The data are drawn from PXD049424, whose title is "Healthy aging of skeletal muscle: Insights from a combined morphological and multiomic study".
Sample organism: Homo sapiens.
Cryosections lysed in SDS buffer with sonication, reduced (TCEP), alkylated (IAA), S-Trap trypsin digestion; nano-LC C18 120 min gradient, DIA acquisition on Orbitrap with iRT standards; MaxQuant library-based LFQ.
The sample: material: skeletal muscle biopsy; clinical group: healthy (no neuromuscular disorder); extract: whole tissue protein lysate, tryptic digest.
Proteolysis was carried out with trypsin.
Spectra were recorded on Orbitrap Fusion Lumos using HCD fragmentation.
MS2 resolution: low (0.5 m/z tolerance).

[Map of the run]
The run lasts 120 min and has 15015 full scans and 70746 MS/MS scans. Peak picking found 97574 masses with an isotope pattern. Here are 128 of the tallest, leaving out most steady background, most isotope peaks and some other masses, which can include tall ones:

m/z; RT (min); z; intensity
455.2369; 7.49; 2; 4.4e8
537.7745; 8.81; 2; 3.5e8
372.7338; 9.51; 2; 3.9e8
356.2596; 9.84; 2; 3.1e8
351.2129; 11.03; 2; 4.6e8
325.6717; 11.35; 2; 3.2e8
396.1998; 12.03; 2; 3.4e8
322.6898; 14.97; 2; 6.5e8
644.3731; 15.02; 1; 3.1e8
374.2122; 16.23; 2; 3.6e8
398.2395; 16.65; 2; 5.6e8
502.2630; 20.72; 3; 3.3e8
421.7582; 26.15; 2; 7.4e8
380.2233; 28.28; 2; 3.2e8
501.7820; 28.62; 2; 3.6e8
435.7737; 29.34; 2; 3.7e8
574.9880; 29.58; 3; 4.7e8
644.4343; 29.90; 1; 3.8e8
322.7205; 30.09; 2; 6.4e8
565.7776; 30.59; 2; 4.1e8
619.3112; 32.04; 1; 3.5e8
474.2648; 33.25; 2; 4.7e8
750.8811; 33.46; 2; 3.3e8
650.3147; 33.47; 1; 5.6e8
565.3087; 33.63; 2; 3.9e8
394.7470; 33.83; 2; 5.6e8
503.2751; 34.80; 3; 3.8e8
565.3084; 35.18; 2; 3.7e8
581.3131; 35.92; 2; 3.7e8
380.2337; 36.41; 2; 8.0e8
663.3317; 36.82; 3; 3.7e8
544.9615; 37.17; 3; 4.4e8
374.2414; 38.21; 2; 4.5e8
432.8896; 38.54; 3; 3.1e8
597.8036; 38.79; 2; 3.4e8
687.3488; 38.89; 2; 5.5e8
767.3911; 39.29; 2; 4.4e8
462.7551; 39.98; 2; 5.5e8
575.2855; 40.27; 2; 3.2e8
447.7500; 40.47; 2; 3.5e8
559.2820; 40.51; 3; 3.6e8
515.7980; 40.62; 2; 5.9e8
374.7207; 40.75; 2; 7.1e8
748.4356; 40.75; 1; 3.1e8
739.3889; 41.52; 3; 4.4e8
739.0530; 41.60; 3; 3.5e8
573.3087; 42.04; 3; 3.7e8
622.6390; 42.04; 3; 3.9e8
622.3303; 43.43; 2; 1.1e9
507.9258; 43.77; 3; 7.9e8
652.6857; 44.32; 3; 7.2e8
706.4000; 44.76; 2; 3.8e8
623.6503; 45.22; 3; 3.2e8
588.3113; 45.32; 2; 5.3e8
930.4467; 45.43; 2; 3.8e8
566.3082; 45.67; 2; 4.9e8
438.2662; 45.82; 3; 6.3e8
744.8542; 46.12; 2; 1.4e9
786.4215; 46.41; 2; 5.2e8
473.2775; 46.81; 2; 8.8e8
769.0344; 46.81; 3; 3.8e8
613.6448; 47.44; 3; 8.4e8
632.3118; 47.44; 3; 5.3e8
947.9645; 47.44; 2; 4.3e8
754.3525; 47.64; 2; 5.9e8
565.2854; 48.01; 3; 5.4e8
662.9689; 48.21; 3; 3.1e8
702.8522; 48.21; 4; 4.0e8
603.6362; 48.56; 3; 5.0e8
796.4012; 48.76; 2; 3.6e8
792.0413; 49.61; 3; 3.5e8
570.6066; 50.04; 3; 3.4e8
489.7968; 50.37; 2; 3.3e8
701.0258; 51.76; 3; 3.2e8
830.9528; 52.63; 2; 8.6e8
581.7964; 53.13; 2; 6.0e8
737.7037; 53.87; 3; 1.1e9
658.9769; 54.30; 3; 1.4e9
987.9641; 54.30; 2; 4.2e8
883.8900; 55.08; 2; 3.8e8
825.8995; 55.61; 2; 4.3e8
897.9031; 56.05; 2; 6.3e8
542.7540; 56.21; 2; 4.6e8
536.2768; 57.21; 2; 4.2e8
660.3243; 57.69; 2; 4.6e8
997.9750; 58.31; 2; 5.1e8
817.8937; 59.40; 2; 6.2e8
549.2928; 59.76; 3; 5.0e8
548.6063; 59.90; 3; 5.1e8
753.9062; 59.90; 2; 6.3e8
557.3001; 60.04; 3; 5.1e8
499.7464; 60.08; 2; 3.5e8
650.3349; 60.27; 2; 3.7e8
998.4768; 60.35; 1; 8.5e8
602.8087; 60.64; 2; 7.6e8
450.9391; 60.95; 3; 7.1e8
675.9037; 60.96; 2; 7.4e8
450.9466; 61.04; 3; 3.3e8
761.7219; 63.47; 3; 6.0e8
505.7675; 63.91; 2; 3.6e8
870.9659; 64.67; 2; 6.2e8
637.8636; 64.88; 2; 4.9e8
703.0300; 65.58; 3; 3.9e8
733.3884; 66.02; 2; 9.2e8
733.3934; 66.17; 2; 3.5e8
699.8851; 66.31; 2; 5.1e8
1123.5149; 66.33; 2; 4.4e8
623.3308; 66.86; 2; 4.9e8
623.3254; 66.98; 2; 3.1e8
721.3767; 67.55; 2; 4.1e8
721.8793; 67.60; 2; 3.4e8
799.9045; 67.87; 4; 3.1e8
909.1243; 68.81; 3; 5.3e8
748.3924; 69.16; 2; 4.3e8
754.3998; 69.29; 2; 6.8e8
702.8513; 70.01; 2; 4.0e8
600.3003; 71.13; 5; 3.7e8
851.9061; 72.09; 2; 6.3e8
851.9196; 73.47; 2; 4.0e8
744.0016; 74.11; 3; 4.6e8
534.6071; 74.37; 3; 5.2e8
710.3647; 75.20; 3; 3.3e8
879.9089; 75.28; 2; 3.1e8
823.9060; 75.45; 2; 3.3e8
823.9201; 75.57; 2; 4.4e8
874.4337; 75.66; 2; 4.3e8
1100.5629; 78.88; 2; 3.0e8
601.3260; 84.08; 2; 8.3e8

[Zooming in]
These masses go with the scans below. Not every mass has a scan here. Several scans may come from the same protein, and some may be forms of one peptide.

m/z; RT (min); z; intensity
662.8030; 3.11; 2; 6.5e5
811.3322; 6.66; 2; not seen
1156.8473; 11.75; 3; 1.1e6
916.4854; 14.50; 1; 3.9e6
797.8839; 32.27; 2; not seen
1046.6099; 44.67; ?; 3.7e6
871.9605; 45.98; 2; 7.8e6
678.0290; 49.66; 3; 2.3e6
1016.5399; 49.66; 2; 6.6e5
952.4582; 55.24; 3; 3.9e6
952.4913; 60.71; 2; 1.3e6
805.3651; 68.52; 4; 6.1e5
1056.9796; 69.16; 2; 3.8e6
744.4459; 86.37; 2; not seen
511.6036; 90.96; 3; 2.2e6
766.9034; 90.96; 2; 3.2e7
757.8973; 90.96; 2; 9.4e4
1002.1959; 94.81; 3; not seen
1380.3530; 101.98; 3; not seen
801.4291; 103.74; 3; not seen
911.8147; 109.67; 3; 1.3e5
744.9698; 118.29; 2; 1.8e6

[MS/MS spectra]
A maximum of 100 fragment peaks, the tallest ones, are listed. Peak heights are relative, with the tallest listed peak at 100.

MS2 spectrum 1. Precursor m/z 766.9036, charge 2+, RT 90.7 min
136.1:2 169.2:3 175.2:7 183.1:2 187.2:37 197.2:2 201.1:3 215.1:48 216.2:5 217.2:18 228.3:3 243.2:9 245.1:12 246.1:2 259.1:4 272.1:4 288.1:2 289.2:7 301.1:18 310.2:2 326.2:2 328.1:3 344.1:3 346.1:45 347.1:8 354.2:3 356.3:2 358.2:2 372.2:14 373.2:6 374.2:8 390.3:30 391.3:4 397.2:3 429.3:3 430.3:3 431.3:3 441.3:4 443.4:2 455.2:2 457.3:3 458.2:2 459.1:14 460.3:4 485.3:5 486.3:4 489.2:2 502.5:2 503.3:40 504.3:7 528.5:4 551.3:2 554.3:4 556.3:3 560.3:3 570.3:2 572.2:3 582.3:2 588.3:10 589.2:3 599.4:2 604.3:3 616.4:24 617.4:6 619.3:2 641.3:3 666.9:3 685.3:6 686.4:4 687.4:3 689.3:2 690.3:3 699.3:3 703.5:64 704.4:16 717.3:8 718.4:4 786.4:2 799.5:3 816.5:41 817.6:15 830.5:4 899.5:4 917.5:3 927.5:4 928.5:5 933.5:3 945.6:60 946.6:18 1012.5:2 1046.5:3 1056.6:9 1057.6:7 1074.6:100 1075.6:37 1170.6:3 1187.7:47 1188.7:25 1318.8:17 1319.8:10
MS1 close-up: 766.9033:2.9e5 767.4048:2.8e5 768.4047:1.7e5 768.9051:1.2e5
What each peak is:
175.2,y1 +R
289.2,y2 +N
390.3,y3 +T
503.3,y4 +L
616.4,y5 +L
703.5,y6 +S
816.5,y7 +L
945.6,y8 +E
1074.6,y9 +E
1187.7,y10 +L
1318.8,y11 +M
215.1,b2 +DV
346.1,b3 +M
459.1,b4 +L
588.3,b5 +E
717.3,b6 +E
830.5,b7 +L
917.5,b8 +S
372.2,y3-18
485.3,y4-18
599.4,y5-17
799.5,y7-17
927.5,y8-18
1056.6,y9-18
197.2,b2-18
328.1,b3-18
441.3,b4-18
570.3,b5-18
699.3,b6-18
899.5,b8-18
1012.5,b9-18
187.2,a2
431.3,a4
560.3,a5
391.3,y3 iso1
460.3,b4 iso1
504.3,y4 iso1
589.2,b5 iso1
617.4,y5 iso1
704.4,y6 iso1
718.4,b6 iso1
817.6,y7 iso1
946.6,y8 iso1
1075.6,y9 iso1
1188.7,y10 iso1
1319.8,y11 iso1
Potential peptides:
  DVMLEELSLLTNR - near certain, 99%
Source protein: Myozenin-1 (MYOZ1, Q9NP98)

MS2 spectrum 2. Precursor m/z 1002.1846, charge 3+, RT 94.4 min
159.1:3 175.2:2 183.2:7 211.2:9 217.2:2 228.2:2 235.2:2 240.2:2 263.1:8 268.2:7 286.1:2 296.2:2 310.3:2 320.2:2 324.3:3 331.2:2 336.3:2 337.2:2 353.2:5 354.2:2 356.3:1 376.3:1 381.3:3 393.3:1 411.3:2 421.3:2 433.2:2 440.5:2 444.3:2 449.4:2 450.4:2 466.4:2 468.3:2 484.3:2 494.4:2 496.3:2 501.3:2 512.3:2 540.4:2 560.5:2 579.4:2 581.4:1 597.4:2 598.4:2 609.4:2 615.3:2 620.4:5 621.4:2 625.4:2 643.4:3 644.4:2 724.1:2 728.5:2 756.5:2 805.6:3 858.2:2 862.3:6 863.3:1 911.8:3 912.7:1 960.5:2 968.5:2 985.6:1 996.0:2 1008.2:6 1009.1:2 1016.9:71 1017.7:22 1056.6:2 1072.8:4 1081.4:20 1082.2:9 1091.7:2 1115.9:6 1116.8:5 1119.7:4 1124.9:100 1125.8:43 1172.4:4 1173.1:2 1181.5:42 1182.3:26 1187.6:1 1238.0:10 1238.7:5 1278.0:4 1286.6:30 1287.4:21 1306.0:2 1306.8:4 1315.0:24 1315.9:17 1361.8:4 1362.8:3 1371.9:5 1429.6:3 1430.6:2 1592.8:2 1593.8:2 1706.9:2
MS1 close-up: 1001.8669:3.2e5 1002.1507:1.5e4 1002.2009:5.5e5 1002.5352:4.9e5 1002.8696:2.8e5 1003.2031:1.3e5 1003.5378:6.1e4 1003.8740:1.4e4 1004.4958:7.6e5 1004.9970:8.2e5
What each peak is:
175.2,y1 +R
620.4,y5
968.5,y16(2+)
1016.9,y17(2+) +P
1081.4,y18(2+) +E
1124.9,y19(2+) +S
1181.5,y20(2+) +L
1238.0,y21(2+) +L
1286.6,y22(2+) +P
1315.0,y23(2+) +G
1371.9,y24(2+) +L
263.1,b2 +FD
643.4,b6
756.5,b7 +L
1593.8,y13-17
1008.2,y17-18(2+)
625.4,b6-18
235.2,a2
621.4,y5 iso1
Potential peptides:
  FDLGPLLSEPLVLYN[+0.9840]QNLSNRPSFNR - toss-up, 40%
  FDLGPLLSEPLVLYNQ[+0.9840]NLSNRPSFNR - long shot, 20%
  FDLGPLLSEPLVLYNQN[+0.9840]LSNRPSFNR - long shot, 15%
  FDLGPLLSEPLVLYNQNLSN[+0.9840]RPSFNR - long shot, 15%
Source protein: Myozenin-1 (MYOZ1, Q9NP98)

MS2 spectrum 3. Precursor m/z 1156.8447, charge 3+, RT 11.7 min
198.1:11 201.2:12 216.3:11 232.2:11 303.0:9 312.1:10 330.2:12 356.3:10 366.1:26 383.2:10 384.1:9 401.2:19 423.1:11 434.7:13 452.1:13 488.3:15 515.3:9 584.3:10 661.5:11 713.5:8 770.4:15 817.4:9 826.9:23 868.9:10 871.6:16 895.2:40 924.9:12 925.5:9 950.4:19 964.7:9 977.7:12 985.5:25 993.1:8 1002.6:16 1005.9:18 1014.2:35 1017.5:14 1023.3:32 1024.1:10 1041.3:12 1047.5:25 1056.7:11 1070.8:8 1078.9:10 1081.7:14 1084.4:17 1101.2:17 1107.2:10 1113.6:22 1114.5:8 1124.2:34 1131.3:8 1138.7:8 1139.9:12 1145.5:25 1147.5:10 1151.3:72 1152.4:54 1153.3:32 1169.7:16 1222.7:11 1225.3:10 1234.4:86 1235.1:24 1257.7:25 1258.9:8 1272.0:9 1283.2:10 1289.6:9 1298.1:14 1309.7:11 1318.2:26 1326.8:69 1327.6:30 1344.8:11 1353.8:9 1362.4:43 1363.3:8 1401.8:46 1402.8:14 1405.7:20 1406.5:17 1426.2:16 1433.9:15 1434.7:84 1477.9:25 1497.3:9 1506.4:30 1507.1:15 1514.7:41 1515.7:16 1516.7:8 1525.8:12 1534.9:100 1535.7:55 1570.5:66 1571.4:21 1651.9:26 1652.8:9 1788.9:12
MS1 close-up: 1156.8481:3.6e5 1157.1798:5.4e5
What each peak is:
232.2,y2 +GR
216.3,y4(2+) +QA
488.3,y5 +G
713.5,y8 +GPA
770.4,y9 +G
871.6,y10 +T
985.5,y12 +GG
1056.7,y13 +A
1113.6,y14 +G
1257.7,y16 +GS
1344.8,y17 +S
1401.8,y18 +G
1514.7,y19 +L
1651.9,y20 +H
826.9,y20(2+)
1788.9,y21 +H
895.2,y21(2+)
1023.3,y23(2+) +QQ
1124.2,y25(2+) +SD
1234.4,y27(2+) +YG
1298.1,y28(2+) +Q
1326.8,y29(2+) +G
1362.4,y30(2+) +A
1405.7,y31(2+) +S
1477.9,y33(2+) +SG
1506.4,y34(2+) +G
1534.9,y35(2+) +G
1570.5,y36(2+) +A
1047.5,y36(3+)
330.2,b4
401.2,b5 +A
515.3,b7 +GG
817.4,b11
1002.6,b13 +GQ
1222.7,b15 +YG
1309.7,b16 +S
312.1,b4-18
383.2,b5-18
584.3,b8-18
1147.5,b14-18
1169.7,b26-18(2+)
1151.3,prec-18(3+)
1114.5,y14 iso1
1402.8,y18 iso1
1515.7,y19 iso1
1652.8,y20 iso1
Potential peptides:
  GGSQAGGSGSAGQYGSDQQHHLGSGSGAGGTGGPAGQAGR - near certain, 99%
Source protein: Myozenin-1 (MYOZ1, Q9NP98)

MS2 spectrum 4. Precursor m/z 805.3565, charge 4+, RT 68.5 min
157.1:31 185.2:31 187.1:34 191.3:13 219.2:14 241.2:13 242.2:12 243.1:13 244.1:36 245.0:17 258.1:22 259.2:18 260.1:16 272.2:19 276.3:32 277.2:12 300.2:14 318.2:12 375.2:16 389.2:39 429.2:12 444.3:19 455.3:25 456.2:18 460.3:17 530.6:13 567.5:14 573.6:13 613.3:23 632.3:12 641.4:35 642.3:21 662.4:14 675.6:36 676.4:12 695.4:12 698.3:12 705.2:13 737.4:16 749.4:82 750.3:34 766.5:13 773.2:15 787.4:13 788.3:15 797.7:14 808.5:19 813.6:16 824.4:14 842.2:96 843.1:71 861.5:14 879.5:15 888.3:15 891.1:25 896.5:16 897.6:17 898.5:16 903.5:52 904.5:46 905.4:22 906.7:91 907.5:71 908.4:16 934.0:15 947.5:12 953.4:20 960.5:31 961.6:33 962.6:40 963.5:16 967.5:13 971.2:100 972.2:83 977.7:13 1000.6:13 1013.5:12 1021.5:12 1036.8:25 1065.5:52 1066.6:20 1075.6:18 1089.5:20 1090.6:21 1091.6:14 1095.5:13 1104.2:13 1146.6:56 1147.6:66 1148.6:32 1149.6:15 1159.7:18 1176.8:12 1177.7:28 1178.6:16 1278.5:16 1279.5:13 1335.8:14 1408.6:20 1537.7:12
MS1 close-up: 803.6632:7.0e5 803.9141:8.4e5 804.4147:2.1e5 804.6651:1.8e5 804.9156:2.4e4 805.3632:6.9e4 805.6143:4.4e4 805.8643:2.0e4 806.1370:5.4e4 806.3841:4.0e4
What each peak is: -
Potential peptides: no reliable match

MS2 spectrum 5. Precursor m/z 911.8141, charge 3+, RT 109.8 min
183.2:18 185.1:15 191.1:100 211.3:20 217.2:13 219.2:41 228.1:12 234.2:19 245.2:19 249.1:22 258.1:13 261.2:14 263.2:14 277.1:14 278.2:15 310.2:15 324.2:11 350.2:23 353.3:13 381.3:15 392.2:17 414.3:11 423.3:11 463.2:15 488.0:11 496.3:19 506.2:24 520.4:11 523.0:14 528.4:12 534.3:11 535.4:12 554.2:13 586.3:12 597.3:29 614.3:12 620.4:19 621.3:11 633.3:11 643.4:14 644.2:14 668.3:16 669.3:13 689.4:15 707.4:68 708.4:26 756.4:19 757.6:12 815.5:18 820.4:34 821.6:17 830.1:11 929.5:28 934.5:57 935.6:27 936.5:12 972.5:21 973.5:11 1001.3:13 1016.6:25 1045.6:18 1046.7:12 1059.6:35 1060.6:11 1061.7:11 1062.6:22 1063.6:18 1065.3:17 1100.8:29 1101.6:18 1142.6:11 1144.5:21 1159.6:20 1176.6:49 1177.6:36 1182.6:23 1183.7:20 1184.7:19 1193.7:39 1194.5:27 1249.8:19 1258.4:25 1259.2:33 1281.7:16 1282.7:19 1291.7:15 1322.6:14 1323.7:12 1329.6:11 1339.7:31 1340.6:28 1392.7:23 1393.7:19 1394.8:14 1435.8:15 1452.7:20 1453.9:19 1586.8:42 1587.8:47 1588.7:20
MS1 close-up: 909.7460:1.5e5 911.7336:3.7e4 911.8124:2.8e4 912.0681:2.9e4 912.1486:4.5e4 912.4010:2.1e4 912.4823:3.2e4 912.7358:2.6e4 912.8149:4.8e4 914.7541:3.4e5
What each peak is:
350.2,y3 +PSF
506.2,y4 +R
620.4,y5 +N
707.4,y6 +S
820.4,y7 +L
934.5,y8 +N
1062.6,y9 +Q
1176.6,y10 +N
1339.7,y11 +Y
1452.7,y12 +L
263.2,b2 +FD
643.4,b6
756.4,b7 +L
972.5,b9 +SE
1182.6,b11 +PL
1281.7,b12 +V
1322.6,y11-17
815.5,a8
708.4,y6 iso1
821.6,y7 iso1
935.6,y8 iso1
973.5,b9 iso1
1063.6,y9 iso1
1177.6,y10 iso1
1183.7,b11 iso1
1323.7,y11-17 iso1
1340.6,y11 iso1
1453.9,y12 iso1
Potential peptides:
  FDLGPLLSEPLVLYNQNLSNRPSF - near certain, 99%
Source protein: Myozenin-1 (MYOZ1, Q9NP98)

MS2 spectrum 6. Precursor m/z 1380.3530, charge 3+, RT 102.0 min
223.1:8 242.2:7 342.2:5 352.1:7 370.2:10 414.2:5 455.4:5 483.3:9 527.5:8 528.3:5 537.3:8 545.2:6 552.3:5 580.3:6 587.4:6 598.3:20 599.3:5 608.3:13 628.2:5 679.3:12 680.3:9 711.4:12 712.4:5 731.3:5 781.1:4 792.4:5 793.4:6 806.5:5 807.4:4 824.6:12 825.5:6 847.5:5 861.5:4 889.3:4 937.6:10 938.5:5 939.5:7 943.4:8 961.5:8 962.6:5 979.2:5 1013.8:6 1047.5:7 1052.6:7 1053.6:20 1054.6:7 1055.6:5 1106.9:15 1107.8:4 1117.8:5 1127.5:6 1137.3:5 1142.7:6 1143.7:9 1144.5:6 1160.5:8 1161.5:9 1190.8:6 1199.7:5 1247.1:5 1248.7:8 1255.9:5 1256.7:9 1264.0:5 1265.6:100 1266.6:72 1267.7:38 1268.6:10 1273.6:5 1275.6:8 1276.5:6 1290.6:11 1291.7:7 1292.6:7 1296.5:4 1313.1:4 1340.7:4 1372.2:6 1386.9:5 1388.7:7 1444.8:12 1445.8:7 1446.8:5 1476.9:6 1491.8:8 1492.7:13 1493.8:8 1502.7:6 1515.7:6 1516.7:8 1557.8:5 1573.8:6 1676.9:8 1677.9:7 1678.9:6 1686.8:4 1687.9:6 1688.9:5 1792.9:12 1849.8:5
What each peak is:
537.3,y4
608.3,y5 +A
679.3,y6 +A
792.4,y7 +I
939.5,y8 +F
1053.6,y9 +N
527.5,y9(2+)
1265.6,y11 +PD
1491.8,y13 +LL
1676.9,y15 +GQ
961.5,b9
1117.8,b20(2+)
223.1,a2
962.6,b9 iso1
1054.6,y9 iso1
1266.6,y11 iso1
1677.9,y15 iso1
Potential peptides:
  SYPGSQLDILIDQGKDDQFLLDGQLLPDNFIAAC[+57.0215]TEK isolated at M+1 - likely, 65%
  SYPGSQLDILIDQGKDDQFLLDGQLLPDN[+0.9840]FIAAC[+57.0215]TEK - long shot, 10%
  SYPGSQLDILIDQGKDDQFLLDGQ[+0.9840]LLPDNFIAAC[+57.0215]TEK - long shot, 5%
Source protein: S-formylglutathione hydrolase (ESD, P10768)

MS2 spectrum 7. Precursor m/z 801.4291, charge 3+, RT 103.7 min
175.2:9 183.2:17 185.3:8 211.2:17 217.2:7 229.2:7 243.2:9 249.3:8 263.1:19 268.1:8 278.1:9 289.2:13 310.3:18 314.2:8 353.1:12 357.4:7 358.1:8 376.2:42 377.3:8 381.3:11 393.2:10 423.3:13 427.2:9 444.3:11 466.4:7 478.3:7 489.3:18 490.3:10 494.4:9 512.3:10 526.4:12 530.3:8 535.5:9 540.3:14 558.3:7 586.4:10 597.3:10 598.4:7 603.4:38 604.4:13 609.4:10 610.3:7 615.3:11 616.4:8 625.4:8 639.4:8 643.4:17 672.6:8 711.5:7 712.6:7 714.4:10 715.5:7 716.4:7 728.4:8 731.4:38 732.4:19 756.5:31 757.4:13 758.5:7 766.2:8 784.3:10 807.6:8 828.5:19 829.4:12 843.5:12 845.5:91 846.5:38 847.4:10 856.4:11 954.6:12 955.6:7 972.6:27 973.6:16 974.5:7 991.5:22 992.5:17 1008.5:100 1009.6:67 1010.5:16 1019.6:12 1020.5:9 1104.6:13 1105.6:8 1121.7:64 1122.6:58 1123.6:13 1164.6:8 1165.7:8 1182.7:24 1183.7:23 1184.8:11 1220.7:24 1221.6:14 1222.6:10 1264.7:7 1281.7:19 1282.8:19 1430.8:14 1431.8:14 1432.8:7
Against scan 5, this peptide measures about 331.16 Da lighter. Recurring here: that scan's b2, b6, b7, b9, b11 and b12. Moved by the same mass: that scan's y4 to 175.2 (y1 here), y5 to 289.2 (y2 here), y7 to 489.3 (y4 here), y8 to 603.4 (y5 here), y9 to 731.4 (y6 here).
What each peak is:
175.2,y1 +R
289.2,y2 +N
489.3,y4 +LS
603.4,y5 +N
731.4,y6 +Q
845.5,y7 +N
423.3,y7(2+)
1008.5,y8 +Y
1121.7,y9 +L
1220.7,y10 +V
1430.8,y12 +PL
263.1,b2 +FD
217.2,b4(2+) +LG
530.3,b5 +P
643.4,b6 +L
756.5,b7 +L
843.5,b8 +S
972.6,b9 +E
535.5,b10(2+) +P
1182.7,b11 +L
1281.7,b12 +V
586.4,y5-17
714.4,y6-17
828.5,y7-17
991.5,y8-17
1104.6,y9-17
512.3,b5-18
625.4,b6-18
954.6,b9-18
526.4,b10-18(2+)
728.4,a7
376.2,y3 or b3
604.4,y5 iso1
732.4,y6 iso1
757.4,b7 iso1
829.4,y7-17 iso1
846.5,y7 iso1
955.6,b9-18 iso1
973.6,b9 iso1
992.5,y8-17 iso1
1009.6,y8 iso1
1105.6,y9-17 iso1
1221.6,y10 iso1
1282.8,b12 iso1
1431.8,y12 iso1
Potential peptides:
  FDLGPLLSEPLVLYNQNLSNR - near certain, 99%
Source protein: Myozenin-1 (MYOZ1, Q9NP98)

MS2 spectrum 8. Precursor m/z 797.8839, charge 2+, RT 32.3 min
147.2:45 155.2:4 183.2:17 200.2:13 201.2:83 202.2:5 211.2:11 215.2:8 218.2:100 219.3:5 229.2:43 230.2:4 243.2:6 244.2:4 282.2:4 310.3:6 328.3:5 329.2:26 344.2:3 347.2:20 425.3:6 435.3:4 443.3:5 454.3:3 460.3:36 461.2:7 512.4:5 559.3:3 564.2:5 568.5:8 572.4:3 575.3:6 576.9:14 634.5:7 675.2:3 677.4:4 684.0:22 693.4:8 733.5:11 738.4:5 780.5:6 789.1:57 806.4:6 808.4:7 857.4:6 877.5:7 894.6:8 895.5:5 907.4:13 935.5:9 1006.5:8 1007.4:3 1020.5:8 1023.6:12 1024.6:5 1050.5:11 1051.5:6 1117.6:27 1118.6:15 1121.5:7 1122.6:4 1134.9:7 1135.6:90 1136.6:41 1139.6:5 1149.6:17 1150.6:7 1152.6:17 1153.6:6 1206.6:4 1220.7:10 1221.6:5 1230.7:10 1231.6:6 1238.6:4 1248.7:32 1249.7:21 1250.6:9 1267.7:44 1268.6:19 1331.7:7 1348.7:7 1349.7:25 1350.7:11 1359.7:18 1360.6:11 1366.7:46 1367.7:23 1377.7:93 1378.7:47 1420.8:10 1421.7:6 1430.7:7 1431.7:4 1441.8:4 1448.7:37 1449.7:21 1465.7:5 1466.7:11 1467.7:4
What each peak is:
147.2,y1 +K
218.2,y2 +A
347.2,y3 +E
460.3,y4 +I
575.3,y5 +D
738.4,y6 +Y
894.6,y7 +R
1023.6,y8 +E
512.4,y8(2+)
1152.6,y9 +E
576.9,y9(2+)
1267.7,y10 +D
634.5,y10(2+)
1366.7,y11 +V
684.0,y11(2+)
1465.7,y12 +V
733.5,y12(2+)
229.2,b2 +EV
328.3,b3 +V
572.4,b5 +DE
857.4,b7 +ER
1020.5,b8 +Y
1135.6,b9 +D
1248.7,b10 +I
1377.7,b11 +E
1448.7,b12 +A
200.2,y2-18
329.2,y3-18
877.5,y7-17
1006.5,y8-17
1348.7,y11-18
211.2,b2-18
310.3,b3-18
425.3,b4-18
1117.6,b9-18
1230.7,b10-18
1359.7,b11-18
1430.7,b12-18
201.2,a2
1220.7,a10
1420.8,a12
1349.7,y11-17 or a11
789.1,prec-18(2+)
461.2,y4 iso1
895.5,y7 iso1
1007.4,y8-17 iso1
1024.6,y8 iso1
1118.6,b9-18 iso1
1136.6,b9 iso1
1153.6,y9 iso1
1268.6,y10 iso1
1367.7,y11 iso1
1378.7,b11 iso1
1449.7,b12 iso1
Potential peptides:
  EVVDEERYDIEAK - near certain, 99%
Source protein: Troponin I, slow skeletal muscle (TNNI1, P19237)

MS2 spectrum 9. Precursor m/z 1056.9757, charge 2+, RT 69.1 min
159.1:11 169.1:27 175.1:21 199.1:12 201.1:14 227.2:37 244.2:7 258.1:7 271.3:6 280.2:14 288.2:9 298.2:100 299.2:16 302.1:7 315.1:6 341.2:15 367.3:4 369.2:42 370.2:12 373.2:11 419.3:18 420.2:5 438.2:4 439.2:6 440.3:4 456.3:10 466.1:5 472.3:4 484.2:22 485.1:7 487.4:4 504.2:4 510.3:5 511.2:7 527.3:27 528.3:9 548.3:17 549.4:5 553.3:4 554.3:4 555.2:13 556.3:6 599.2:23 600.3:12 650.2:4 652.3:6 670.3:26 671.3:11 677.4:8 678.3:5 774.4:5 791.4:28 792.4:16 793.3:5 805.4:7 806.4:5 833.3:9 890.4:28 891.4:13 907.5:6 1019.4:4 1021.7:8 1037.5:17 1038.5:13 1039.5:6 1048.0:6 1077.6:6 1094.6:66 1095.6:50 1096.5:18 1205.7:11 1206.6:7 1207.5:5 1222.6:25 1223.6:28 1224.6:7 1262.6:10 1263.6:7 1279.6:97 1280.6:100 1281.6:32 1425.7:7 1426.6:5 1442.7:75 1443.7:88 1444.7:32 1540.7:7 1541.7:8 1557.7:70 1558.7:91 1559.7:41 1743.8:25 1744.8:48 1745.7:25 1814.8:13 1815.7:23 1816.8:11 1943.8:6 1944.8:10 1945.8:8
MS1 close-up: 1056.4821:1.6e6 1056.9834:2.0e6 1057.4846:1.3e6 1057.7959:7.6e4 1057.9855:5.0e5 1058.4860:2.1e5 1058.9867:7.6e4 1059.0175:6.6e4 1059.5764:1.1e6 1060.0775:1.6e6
What each peak is:
175.1,y1 +R
288.2,y2 +I
419.3,y3 +M
548.3,y4 +E
677.4,y5 +E
791.4,y6 +N
1037.5,y8 +FV
1094.6,y9 +G
1223.6,y10 +Q[+0.9840]
1280.6,y11 +G
1443.7,y12 +Y
1558.7,y13 +D
1744.8,y14 +W
1815.7,y15 +A
1944.8,y16 +E
1021.7,y17(2+) +P
169.1,b2 +AP
298.2,b3 +E
369.2,b4 +A
555.2,b5 +W
670.3,b6 +D
833.3,b7 +Y
1019.4,b9 +GQ[+0.9840]
271.3,y2-17
774.4,y6-17
1077.6,y9-17
1262.6,y11-18
1425.7,y12-18
1540.7,y13-18
1541.7,y13-17
280.2,b3-18
652.3,b6-18
341.2,a4
527.3,a5
805.4,a7
890.4,b8 or y7
1205.7,y10-18 or b11-18
1048.0,prec-18(2+)
159.1,immonium W
370.2,b4 iso1
420.2,y3 iso1
549.4,y4 iso1
556.3,b5 iso1
671.3,b6 iso1
792.4,y6 iso1
1038.5,y8 iso1
1095.6,y9 iso1
1224.6,y10 iso1
1281.6,y11 iso1
1444.7,y12 iso1
1559.7,y13 iso1
1745.7,y14 iso1
1816.8,y15 iso1
1945.8,y16 iso1
Potential peptides:
  APEAWDYGQ[+0.9840]GFVNEEMIR - toss-up, 50%
  APEAWDYGQGFVN[+0.9840]EEMIR - toss-up, 40%
Source protein: NADH-cytochrome b5 reductase 3 (CYB5R3, P00387)

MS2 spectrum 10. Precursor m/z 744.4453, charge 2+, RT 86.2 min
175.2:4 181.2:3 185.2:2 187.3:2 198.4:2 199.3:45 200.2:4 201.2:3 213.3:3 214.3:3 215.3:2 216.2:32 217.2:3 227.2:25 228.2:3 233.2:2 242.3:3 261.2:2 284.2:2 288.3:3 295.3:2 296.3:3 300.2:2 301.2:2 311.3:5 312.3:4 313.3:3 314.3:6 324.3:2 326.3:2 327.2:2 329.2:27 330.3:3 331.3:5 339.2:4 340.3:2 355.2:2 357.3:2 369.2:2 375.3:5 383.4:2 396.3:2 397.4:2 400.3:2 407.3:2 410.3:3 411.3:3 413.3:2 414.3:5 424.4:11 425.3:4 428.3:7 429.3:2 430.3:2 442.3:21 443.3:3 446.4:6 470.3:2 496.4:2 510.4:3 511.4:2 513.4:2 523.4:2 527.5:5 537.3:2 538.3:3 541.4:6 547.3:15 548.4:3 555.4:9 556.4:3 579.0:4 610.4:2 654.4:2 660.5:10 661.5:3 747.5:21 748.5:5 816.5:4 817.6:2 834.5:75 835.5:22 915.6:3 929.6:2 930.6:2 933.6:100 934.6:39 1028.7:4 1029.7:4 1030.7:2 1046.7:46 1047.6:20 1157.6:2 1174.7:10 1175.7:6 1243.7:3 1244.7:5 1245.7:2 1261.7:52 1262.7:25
What each peak is:
175.2,y1 +R
288.3,y2 +L
375.3,y3 +S
446.4,y4 +A
547.3,y5 +T
660.5,y6 +I
747.5,y7 +S
834.5,y8 +S
933.6,y9 +V
1046.7,y10 +I
1174.7,y11 +Q
1261.7,y12 +S
227.2,b2 +LI
314.3,b3 +S
442.3,b4 +Q
555.4,b5 +I
654.4,b6 +V
357.3,y3-18
428.3,y4-18
816.5,y8-18
915.6,y9-18
1028.7,y10-18
1029.7,y10-17
1157.6,y11-17
1243.7,y12-18
1244.7,y12-17
296.3,b3-18
424.4,b4-18
537.3,b5-18
538.3,b5-17
199.3,a2
414.3,a4
527.5,a5
443.3,b4 iso1
548.4,y5 iso1
556.4,b5 iso1
661.5,y6 iso1
748.5,y7 iso1
835.5,y8 iso1
934.6,y9 iso1
1030.7,y10-17 iso1
1047.6,y10 iso1
1175.7,y11 iso1
1245.7,y12-17 iso1
1262.7,y12 iso1
Potential peptides:
  LISQIVSSITASLR - near certain, 99%
Source protein: Tubulin alpha-1B chain (TUBA1B, P68363) (or a close relative)

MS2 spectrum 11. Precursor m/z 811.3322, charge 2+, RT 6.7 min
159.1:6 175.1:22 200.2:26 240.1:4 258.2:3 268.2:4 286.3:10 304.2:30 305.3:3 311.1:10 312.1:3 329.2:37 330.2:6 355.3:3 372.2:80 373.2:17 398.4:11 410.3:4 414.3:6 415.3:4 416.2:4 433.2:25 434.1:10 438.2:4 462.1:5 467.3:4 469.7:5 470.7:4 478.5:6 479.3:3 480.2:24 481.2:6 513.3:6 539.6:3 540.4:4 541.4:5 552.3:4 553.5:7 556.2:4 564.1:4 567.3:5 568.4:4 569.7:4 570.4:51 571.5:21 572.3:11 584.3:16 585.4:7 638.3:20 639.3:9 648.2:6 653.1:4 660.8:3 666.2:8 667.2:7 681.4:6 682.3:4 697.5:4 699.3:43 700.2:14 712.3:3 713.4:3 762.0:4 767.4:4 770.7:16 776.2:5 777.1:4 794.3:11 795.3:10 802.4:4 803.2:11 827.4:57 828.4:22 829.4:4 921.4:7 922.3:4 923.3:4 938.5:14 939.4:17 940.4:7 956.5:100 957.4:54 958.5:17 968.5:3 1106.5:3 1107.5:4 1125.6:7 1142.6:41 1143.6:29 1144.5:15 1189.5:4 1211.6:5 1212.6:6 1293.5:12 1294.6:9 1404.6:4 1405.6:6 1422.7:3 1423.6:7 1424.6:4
What each peak is:
175.1,y1 +R
304.2,y2 +E
433.2,y3 +E
570.4,y4 +H
699.3,y5 +E
827.4,y6 +Q
414.3,y6(2+)
956.5,y7 +E
1142.6,y8 +W
1293.5,y9 +C[+47.9847]
200.2,b2 +AK
329.2,b3 +E
480.2,b4 +C[+47.9847]
666.2,b5 +W
795.3,b6 +E
398.4,b6(2+)
1189.5,b9 +QEH
552.3,y4-18
681.4,y5-18
938.5,y7-18
939.4,y7-17
1125.6,y8-17
1404.6,y10-18
1405.6,y10-17
311.1,b3-18
638.3,a5
802.4,prec-18(2+)
159.1,immonium W
434.1,y3 iso1
481.2,b4 iso1
571.5,y4 iso1
700.2,y5 iso1
828.4,y6 iso1
940.4,y7-17 iso1
957.4,y7 iso1
1143.6,y8 iso1
1294.6,y9 iso1
Potential peptides:
  AKEC[+47.9847]WEQEHEER - very likely, 90%
Source protein: Troponin I, slow skeletal muscle (TNNI1, P19237)

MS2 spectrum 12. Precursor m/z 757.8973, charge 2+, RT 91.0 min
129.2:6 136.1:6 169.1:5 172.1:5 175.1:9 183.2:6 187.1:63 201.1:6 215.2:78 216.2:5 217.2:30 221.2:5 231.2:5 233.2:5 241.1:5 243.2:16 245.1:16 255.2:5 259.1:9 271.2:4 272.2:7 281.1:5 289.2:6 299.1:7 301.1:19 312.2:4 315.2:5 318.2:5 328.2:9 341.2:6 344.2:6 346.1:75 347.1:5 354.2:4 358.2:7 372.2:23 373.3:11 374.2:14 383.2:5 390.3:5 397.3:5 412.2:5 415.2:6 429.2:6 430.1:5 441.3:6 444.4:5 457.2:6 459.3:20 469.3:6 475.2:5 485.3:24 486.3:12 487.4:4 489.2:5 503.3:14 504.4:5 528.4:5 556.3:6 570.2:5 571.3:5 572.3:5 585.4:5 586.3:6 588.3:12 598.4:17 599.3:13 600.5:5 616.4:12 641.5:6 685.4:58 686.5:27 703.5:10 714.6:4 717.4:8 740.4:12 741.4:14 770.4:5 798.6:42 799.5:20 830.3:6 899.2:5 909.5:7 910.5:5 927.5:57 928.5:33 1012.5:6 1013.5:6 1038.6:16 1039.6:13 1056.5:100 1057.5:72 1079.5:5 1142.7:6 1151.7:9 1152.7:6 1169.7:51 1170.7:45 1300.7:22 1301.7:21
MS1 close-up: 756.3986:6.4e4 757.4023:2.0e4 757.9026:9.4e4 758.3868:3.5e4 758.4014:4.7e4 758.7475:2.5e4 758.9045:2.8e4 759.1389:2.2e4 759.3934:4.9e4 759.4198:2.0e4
Against scan 1, this peptide measures about 18.01 Da lighter. Shared peaks include that scan's b4, b5, b6, y1, y2, y3, y4 and y5. Moved by the same mass: scan 1's y6 to 685.4, y7 to 798.6, y8 to 927.5, y9 to 1056.5, y10 to 1169.7.
What each peak is:
175.1,y1 +R
289.2,y2 +N
390.3,y3 +T
503.3,y4 +L
616.4,y5 +L
685.4,y6 +S[-18.0106]
798.6,y7 +L
927.5,y8 +E
1056.5,y9 +E
1169.7,y10 +L
585.4,y10(2+)
1300.7,y11 +M
215.2,b2 +DV
346.1,b3 +M
459.3,b4 +L
588.3,b5 +E
717.4,b6 +E
1012.5,b9 +LS[-18.0106]L
271.2,y2-18
272.2,y2-17
372.2,y3-18
485.3,y4-18
598.4,y5-18
909.5,y8-18
1038.6,y9-18
1151.7,y10-18
328.2,b3-18
441.3,b4-18
187.1,a2
318.2,a3
504.4,y4 iso1
686.5,y6 iso1
799.5,y7 iso1
928.5,y8 iso1
1057.5,y9 iso1
1152.7,y10-18 iso1
1170.7,y10 iso1
1301.7,y11 iso1
Potential peptides:
  DVMLEELS[-18.0106]LLTNR - likely, 80%
  DVMLEELSLLT[-18.0106]NR - long shot, 5%
Source protein: Myozenin-1 (MYOZ1, Q9NP98)

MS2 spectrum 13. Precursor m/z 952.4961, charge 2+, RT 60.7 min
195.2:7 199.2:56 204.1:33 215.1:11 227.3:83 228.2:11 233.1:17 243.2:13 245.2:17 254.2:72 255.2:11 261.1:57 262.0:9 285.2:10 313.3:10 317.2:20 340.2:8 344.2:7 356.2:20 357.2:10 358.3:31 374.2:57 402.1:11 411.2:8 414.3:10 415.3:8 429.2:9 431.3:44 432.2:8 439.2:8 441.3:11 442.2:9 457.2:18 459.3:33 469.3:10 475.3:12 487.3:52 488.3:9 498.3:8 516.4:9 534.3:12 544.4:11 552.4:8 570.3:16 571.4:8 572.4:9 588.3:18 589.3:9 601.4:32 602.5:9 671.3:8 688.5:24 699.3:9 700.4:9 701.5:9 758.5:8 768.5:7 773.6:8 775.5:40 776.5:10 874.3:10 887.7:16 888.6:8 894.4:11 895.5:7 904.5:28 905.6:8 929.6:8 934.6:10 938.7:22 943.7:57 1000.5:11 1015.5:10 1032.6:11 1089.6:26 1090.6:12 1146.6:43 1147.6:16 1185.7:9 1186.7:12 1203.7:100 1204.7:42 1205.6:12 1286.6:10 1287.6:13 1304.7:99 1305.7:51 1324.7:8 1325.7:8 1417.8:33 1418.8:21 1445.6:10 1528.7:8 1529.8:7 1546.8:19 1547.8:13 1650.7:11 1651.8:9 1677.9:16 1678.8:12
What each peak is:
204.1,y2 +GK
317.2,y3 +L
431.3,y4 +N
544.4,y5 +L
601.4,y6 +G
688.5,y7 +S
775.5,y8 +S
904.5,y9 +E
1032.6,y10 +Q
1089.6,y11 +G
1146.6,y12 +G
1203.7,y13 +G
1304.7,y14 +T
1417.8,y15 +L
1546.8,y16 +E
1677.9,y17 +M
227.3,b2 +LI
358.3,b3 +M
487.3,b4 +E
701.5,b6 +LT
1000.5,b10
414.3,y4-17
1015.5,y10-17
1185.7,y13-18
1287.6,y14-17
340.2,b3-18
469.3,b4-18
199.2,a2
459.3,a4
572.4,a5
1286.6,b13-17 or y14-18
943.7,prec-18(2+)
432.2,y4 iso1
488.3,b4 iso1
776.5,y8 iso1
905.6,y9 iso1
1090.6,y11 iso1
1147.6,y12 iso1
1204.7,y13 iso1
1305.7,y14 iso1
1418.8,y15 iso1
1547.8,y16 iso1
1678.8,y17 iso1
Potential peptides:
  LIMELTGGGQESSGLNLGK - near certain, 99%
Source protein: Myozenin-1 (MYOZ1, Q9NP98)

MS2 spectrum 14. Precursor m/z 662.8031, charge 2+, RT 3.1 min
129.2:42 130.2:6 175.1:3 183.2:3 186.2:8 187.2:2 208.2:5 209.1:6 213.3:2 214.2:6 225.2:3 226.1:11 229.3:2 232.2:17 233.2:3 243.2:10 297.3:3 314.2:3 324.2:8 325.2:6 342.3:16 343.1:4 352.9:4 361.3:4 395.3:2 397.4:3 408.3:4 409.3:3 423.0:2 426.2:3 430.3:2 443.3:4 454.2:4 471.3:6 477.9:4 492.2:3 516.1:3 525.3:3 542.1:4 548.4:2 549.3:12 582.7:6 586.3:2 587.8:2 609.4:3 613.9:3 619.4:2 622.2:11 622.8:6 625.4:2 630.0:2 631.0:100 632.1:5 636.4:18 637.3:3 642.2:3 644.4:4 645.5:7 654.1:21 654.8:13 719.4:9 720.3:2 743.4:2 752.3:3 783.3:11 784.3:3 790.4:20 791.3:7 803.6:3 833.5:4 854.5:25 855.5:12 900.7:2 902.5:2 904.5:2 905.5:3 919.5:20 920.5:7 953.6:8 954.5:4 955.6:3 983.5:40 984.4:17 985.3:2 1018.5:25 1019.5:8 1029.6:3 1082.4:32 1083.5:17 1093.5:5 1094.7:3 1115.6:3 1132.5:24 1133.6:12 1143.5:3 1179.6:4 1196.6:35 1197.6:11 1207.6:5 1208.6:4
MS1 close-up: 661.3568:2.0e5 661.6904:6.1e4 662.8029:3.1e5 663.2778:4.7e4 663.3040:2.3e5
What each peak is:
175.1,y1 +R
232.2,y2 +G
361.3,y3 +E
549.3,y5 +GM
636.4,y6 +S
783.3,y7 +M[+15.9949]
854.5,y8 +A
983.5,y9 +E
1082.4,y10 +V
1196.6,y11 +N
243.2,b2 +KN
342.3,b3 +V
471.3,b4 +E
833.5,b8
1093.5,b10 +ME
214.2,y2-18
619.4,y6-17
1179.6,y11-17
225.2,b2-18
226.1,b2-17
324.2,b3-18
525.3,b5-17
1132.5,b11-18
443.3,a4
654.1,prec-18(2+)
637.3,y6 iso1
784.3,y7 iso1
855.5,y8 iso1
984.4,y9 iso1
1083.5,y10 iso1
1197.6,y11 iso1
Potential peptides:
  KNVEAM[+15.9949]SGMEGR - near certain, 99%
Source protein: Troponin I, slow skeletal muscle (TNNI1, P19237)

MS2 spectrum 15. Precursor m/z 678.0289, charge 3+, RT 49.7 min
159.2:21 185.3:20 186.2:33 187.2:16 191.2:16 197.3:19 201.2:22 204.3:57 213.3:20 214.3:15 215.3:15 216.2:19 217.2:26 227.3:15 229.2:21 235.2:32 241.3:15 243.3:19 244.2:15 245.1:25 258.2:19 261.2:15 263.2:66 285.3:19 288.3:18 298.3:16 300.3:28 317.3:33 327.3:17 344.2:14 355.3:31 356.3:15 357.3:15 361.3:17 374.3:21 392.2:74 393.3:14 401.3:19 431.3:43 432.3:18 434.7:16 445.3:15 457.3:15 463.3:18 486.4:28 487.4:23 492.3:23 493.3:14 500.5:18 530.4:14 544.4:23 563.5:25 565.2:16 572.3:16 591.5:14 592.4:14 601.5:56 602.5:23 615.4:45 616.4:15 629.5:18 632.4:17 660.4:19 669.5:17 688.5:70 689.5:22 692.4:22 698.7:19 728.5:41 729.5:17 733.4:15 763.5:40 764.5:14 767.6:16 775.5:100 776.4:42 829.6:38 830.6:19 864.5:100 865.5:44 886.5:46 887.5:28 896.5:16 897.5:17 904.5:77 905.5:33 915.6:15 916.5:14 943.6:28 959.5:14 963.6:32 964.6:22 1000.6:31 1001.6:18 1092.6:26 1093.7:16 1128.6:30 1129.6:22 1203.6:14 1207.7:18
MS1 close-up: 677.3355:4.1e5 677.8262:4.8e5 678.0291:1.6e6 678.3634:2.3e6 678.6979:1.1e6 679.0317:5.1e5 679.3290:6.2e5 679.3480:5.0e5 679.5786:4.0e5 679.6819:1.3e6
Compared with scan 13, this peptide measures about 128.09 Da heavier. Shared peaks include that scan's y3, y4, y5, y6, y7, y8, y9 and y13. Moved by the same mass: scan 13's b2 to 355.3 (b3 here), b3 to 486.4 (b4 here), b4 to 615.4 (b5 here), b6 to 829.6 (b7 here), b10 to 1128.6 (b11 here).
What each peak is:
204.3,y2 +GK
317.3,y3 +L
159.2,y3(2+)
431.3,y4 +N
216.2,y4(2+)
544.4,y5 +L
601.5,y6 +G
688.5,y7 +S
775.5,y8 +S
904.5,y9 +E
1203.6,y13
355.3,b3 +KLI
486.4,b4 +M
615.4,b5 +E
728.5,b6 +L
829.6,b7 +T
886.5,b8 +G
1000.6,b10 +GG
1128.6,b11 +Q
629.5,b12(2+) +E
186.2,y2-18
300.3,y3-17
327.3,a3
943.6,b9 or b19(2+)
432.3,y4 iso1
616.4,b5 iso1
689.5,y7 iso1
729.5,b6 iso1
776.4,y8 iso1
830.6,b7 iso1
905.5,y9 iso1
1001.6,b10 iso1
1129.6,b11 iso1
Potential peptides:
  KLIMELTGGGQESSGLNLGK - near certain, 99%
Source protein: Myozenin-1 (MYOZ1, Q9NP98)

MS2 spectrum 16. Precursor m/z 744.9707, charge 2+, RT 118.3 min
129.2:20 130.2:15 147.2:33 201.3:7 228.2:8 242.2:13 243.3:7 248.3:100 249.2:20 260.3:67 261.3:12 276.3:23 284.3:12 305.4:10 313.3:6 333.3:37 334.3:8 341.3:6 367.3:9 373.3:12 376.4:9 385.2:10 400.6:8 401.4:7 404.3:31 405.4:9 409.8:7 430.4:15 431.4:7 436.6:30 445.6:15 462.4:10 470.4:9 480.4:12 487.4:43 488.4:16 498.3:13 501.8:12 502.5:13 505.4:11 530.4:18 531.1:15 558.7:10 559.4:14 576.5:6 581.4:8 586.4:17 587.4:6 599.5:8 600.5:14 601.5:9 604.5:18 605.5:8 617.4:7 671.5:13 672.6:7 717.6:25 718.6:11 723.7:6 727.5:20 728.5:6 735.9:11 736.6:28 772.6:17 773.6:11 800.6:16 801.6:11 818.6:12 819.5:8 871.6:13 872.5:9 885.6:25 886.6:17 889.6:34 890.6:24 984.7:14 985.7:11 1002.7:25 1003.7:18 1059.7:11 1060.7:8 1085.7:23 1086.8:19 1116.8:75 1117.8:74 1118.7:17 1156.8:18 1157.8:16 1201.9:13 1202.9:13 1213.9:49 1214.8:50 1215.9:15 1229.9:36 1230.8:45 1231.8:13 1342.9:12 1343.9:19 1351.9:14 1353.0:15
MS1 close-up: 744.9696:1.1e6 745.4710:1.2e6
What each peak is:
147.2,y1 +K
260.3,y2 +L
373.3,y3 +I
430.4,y4 +G
487.4,y5 +G
600.5,y6 +L
671.5,y7 +A
772.6,y8 +T
885.6,y9 +L
984.7,y10 +V
505.4,b5
604.5,b6 +V
717.6,b7 +L
818.6,b8 +T
409.8,b8(2+)
889.6,b9 +A
1002.7,b10 +L
1059.7,b11 +G
1116.8,b12 +G
1229.9,b13 +I
1342.9,b14 +L
129.2,y1-18
242.2,y2-18
470.4,y5-17
1343.9,y14-17
248.3,b2-18
305.4,b3-18
586.4,b6-18
800.6,b8-18
871.6,b9-18
576.5,a6
605.5,b6 iso1
672.6,y7 iso1
718.6,b7 iso1
773.6,y8 iso1
819.5,b8 iso1
886.6,y9 iso1
890.6,b9 iso1
985.7,y10 iso1
1003.7,b10 iso1
1060.7,b11 iso1
Potential peptides:
  KHGT[-18.0106]VVLTALGGILK - likely, 80%
Source protein: Myoglobin (MB, P68082, Equus caballus), a common contaminant, if the peptide is right

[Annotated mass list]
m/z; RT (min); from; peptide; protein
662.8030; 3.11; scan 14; KNVEAM[+15.9949]SGMEGR; TNNI1
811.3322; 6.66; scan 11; AKEC[+47.9847]WEQEHEER; TNNI1
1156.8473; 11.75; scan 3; GGSQAGGSGSAGQYGSDQQHHLGSGSGAGGTGGPAGQAGR; MYOZ1
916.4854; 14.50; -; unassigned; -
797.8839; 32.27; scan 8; EVVDEERYDIEAK; TNNI1
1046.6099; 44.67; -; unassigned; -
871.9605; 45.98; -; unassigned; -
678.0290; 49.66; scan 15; KLIMELTGGGQESSGLNLGK; MYOZ1
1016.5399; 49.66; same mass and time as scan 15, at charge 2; KLIMELTGGGQESSGLNLGK; MYOZ1
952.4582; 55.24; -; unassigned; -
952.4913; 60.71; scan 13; LIMELTGGGQESSGLNLGK; MYOZ1
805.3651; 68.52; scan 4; unassigned; -
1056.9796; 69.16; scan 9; APEAWDYGQ[+0.9840]GFVNEEMIR (site uncertain); CYB5R3
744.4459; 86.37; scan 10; LISQIVSSITASLR; TUBA1B (or a close relative)
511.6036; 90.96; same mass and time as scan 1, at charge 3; DVMLEELSLLTNR; MYOZ1
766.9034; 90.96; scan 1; DVMLEELSLLTNR; MYOZ1
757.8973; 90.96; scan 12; DVMLEELS[-18.0106]LLTNR (site uncertain); MYOZ1
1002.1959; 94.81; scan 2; FDLGPLLSEPLVLYN[+0.9840]QNLSNRPSFNR (site uncertain); MYOZ1
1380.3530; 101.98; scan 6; SYPGSQLDILIDQGKDDQFLLDGQLLPDNFIAAC[+57.0215]TEK isolated at M+1 (modification uncertain); ESD
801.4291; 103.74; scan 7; FDLGPLLSEPLVLYNQNLSNR; MYOZ1
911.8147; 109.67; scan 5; FDLGPLLSEPLVLYNQNLSNRPSF; MYOZ1
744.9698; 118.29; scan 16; KHGT[-18.0106]VVLTALGGILK (uncertain); MB of Equus caballus, a contaminant, if the peptide is right

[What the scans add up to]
- Scans 1, 2, 3, 5, 7, 12, 13 and 15: 7 peptides of Myozenin-1 (MYOZ1, Q9NP98). These scans cover residues 17-36, 43-55, 114-153 and 245-270 of its 299 residues.
- Scans 8, 11 and 14: 3 peptides of Troponin I, slow skeletal muscle (TNNI1, P19237). These scans cover residues 26-37, 74-86 and 163-174 of its 187 residues.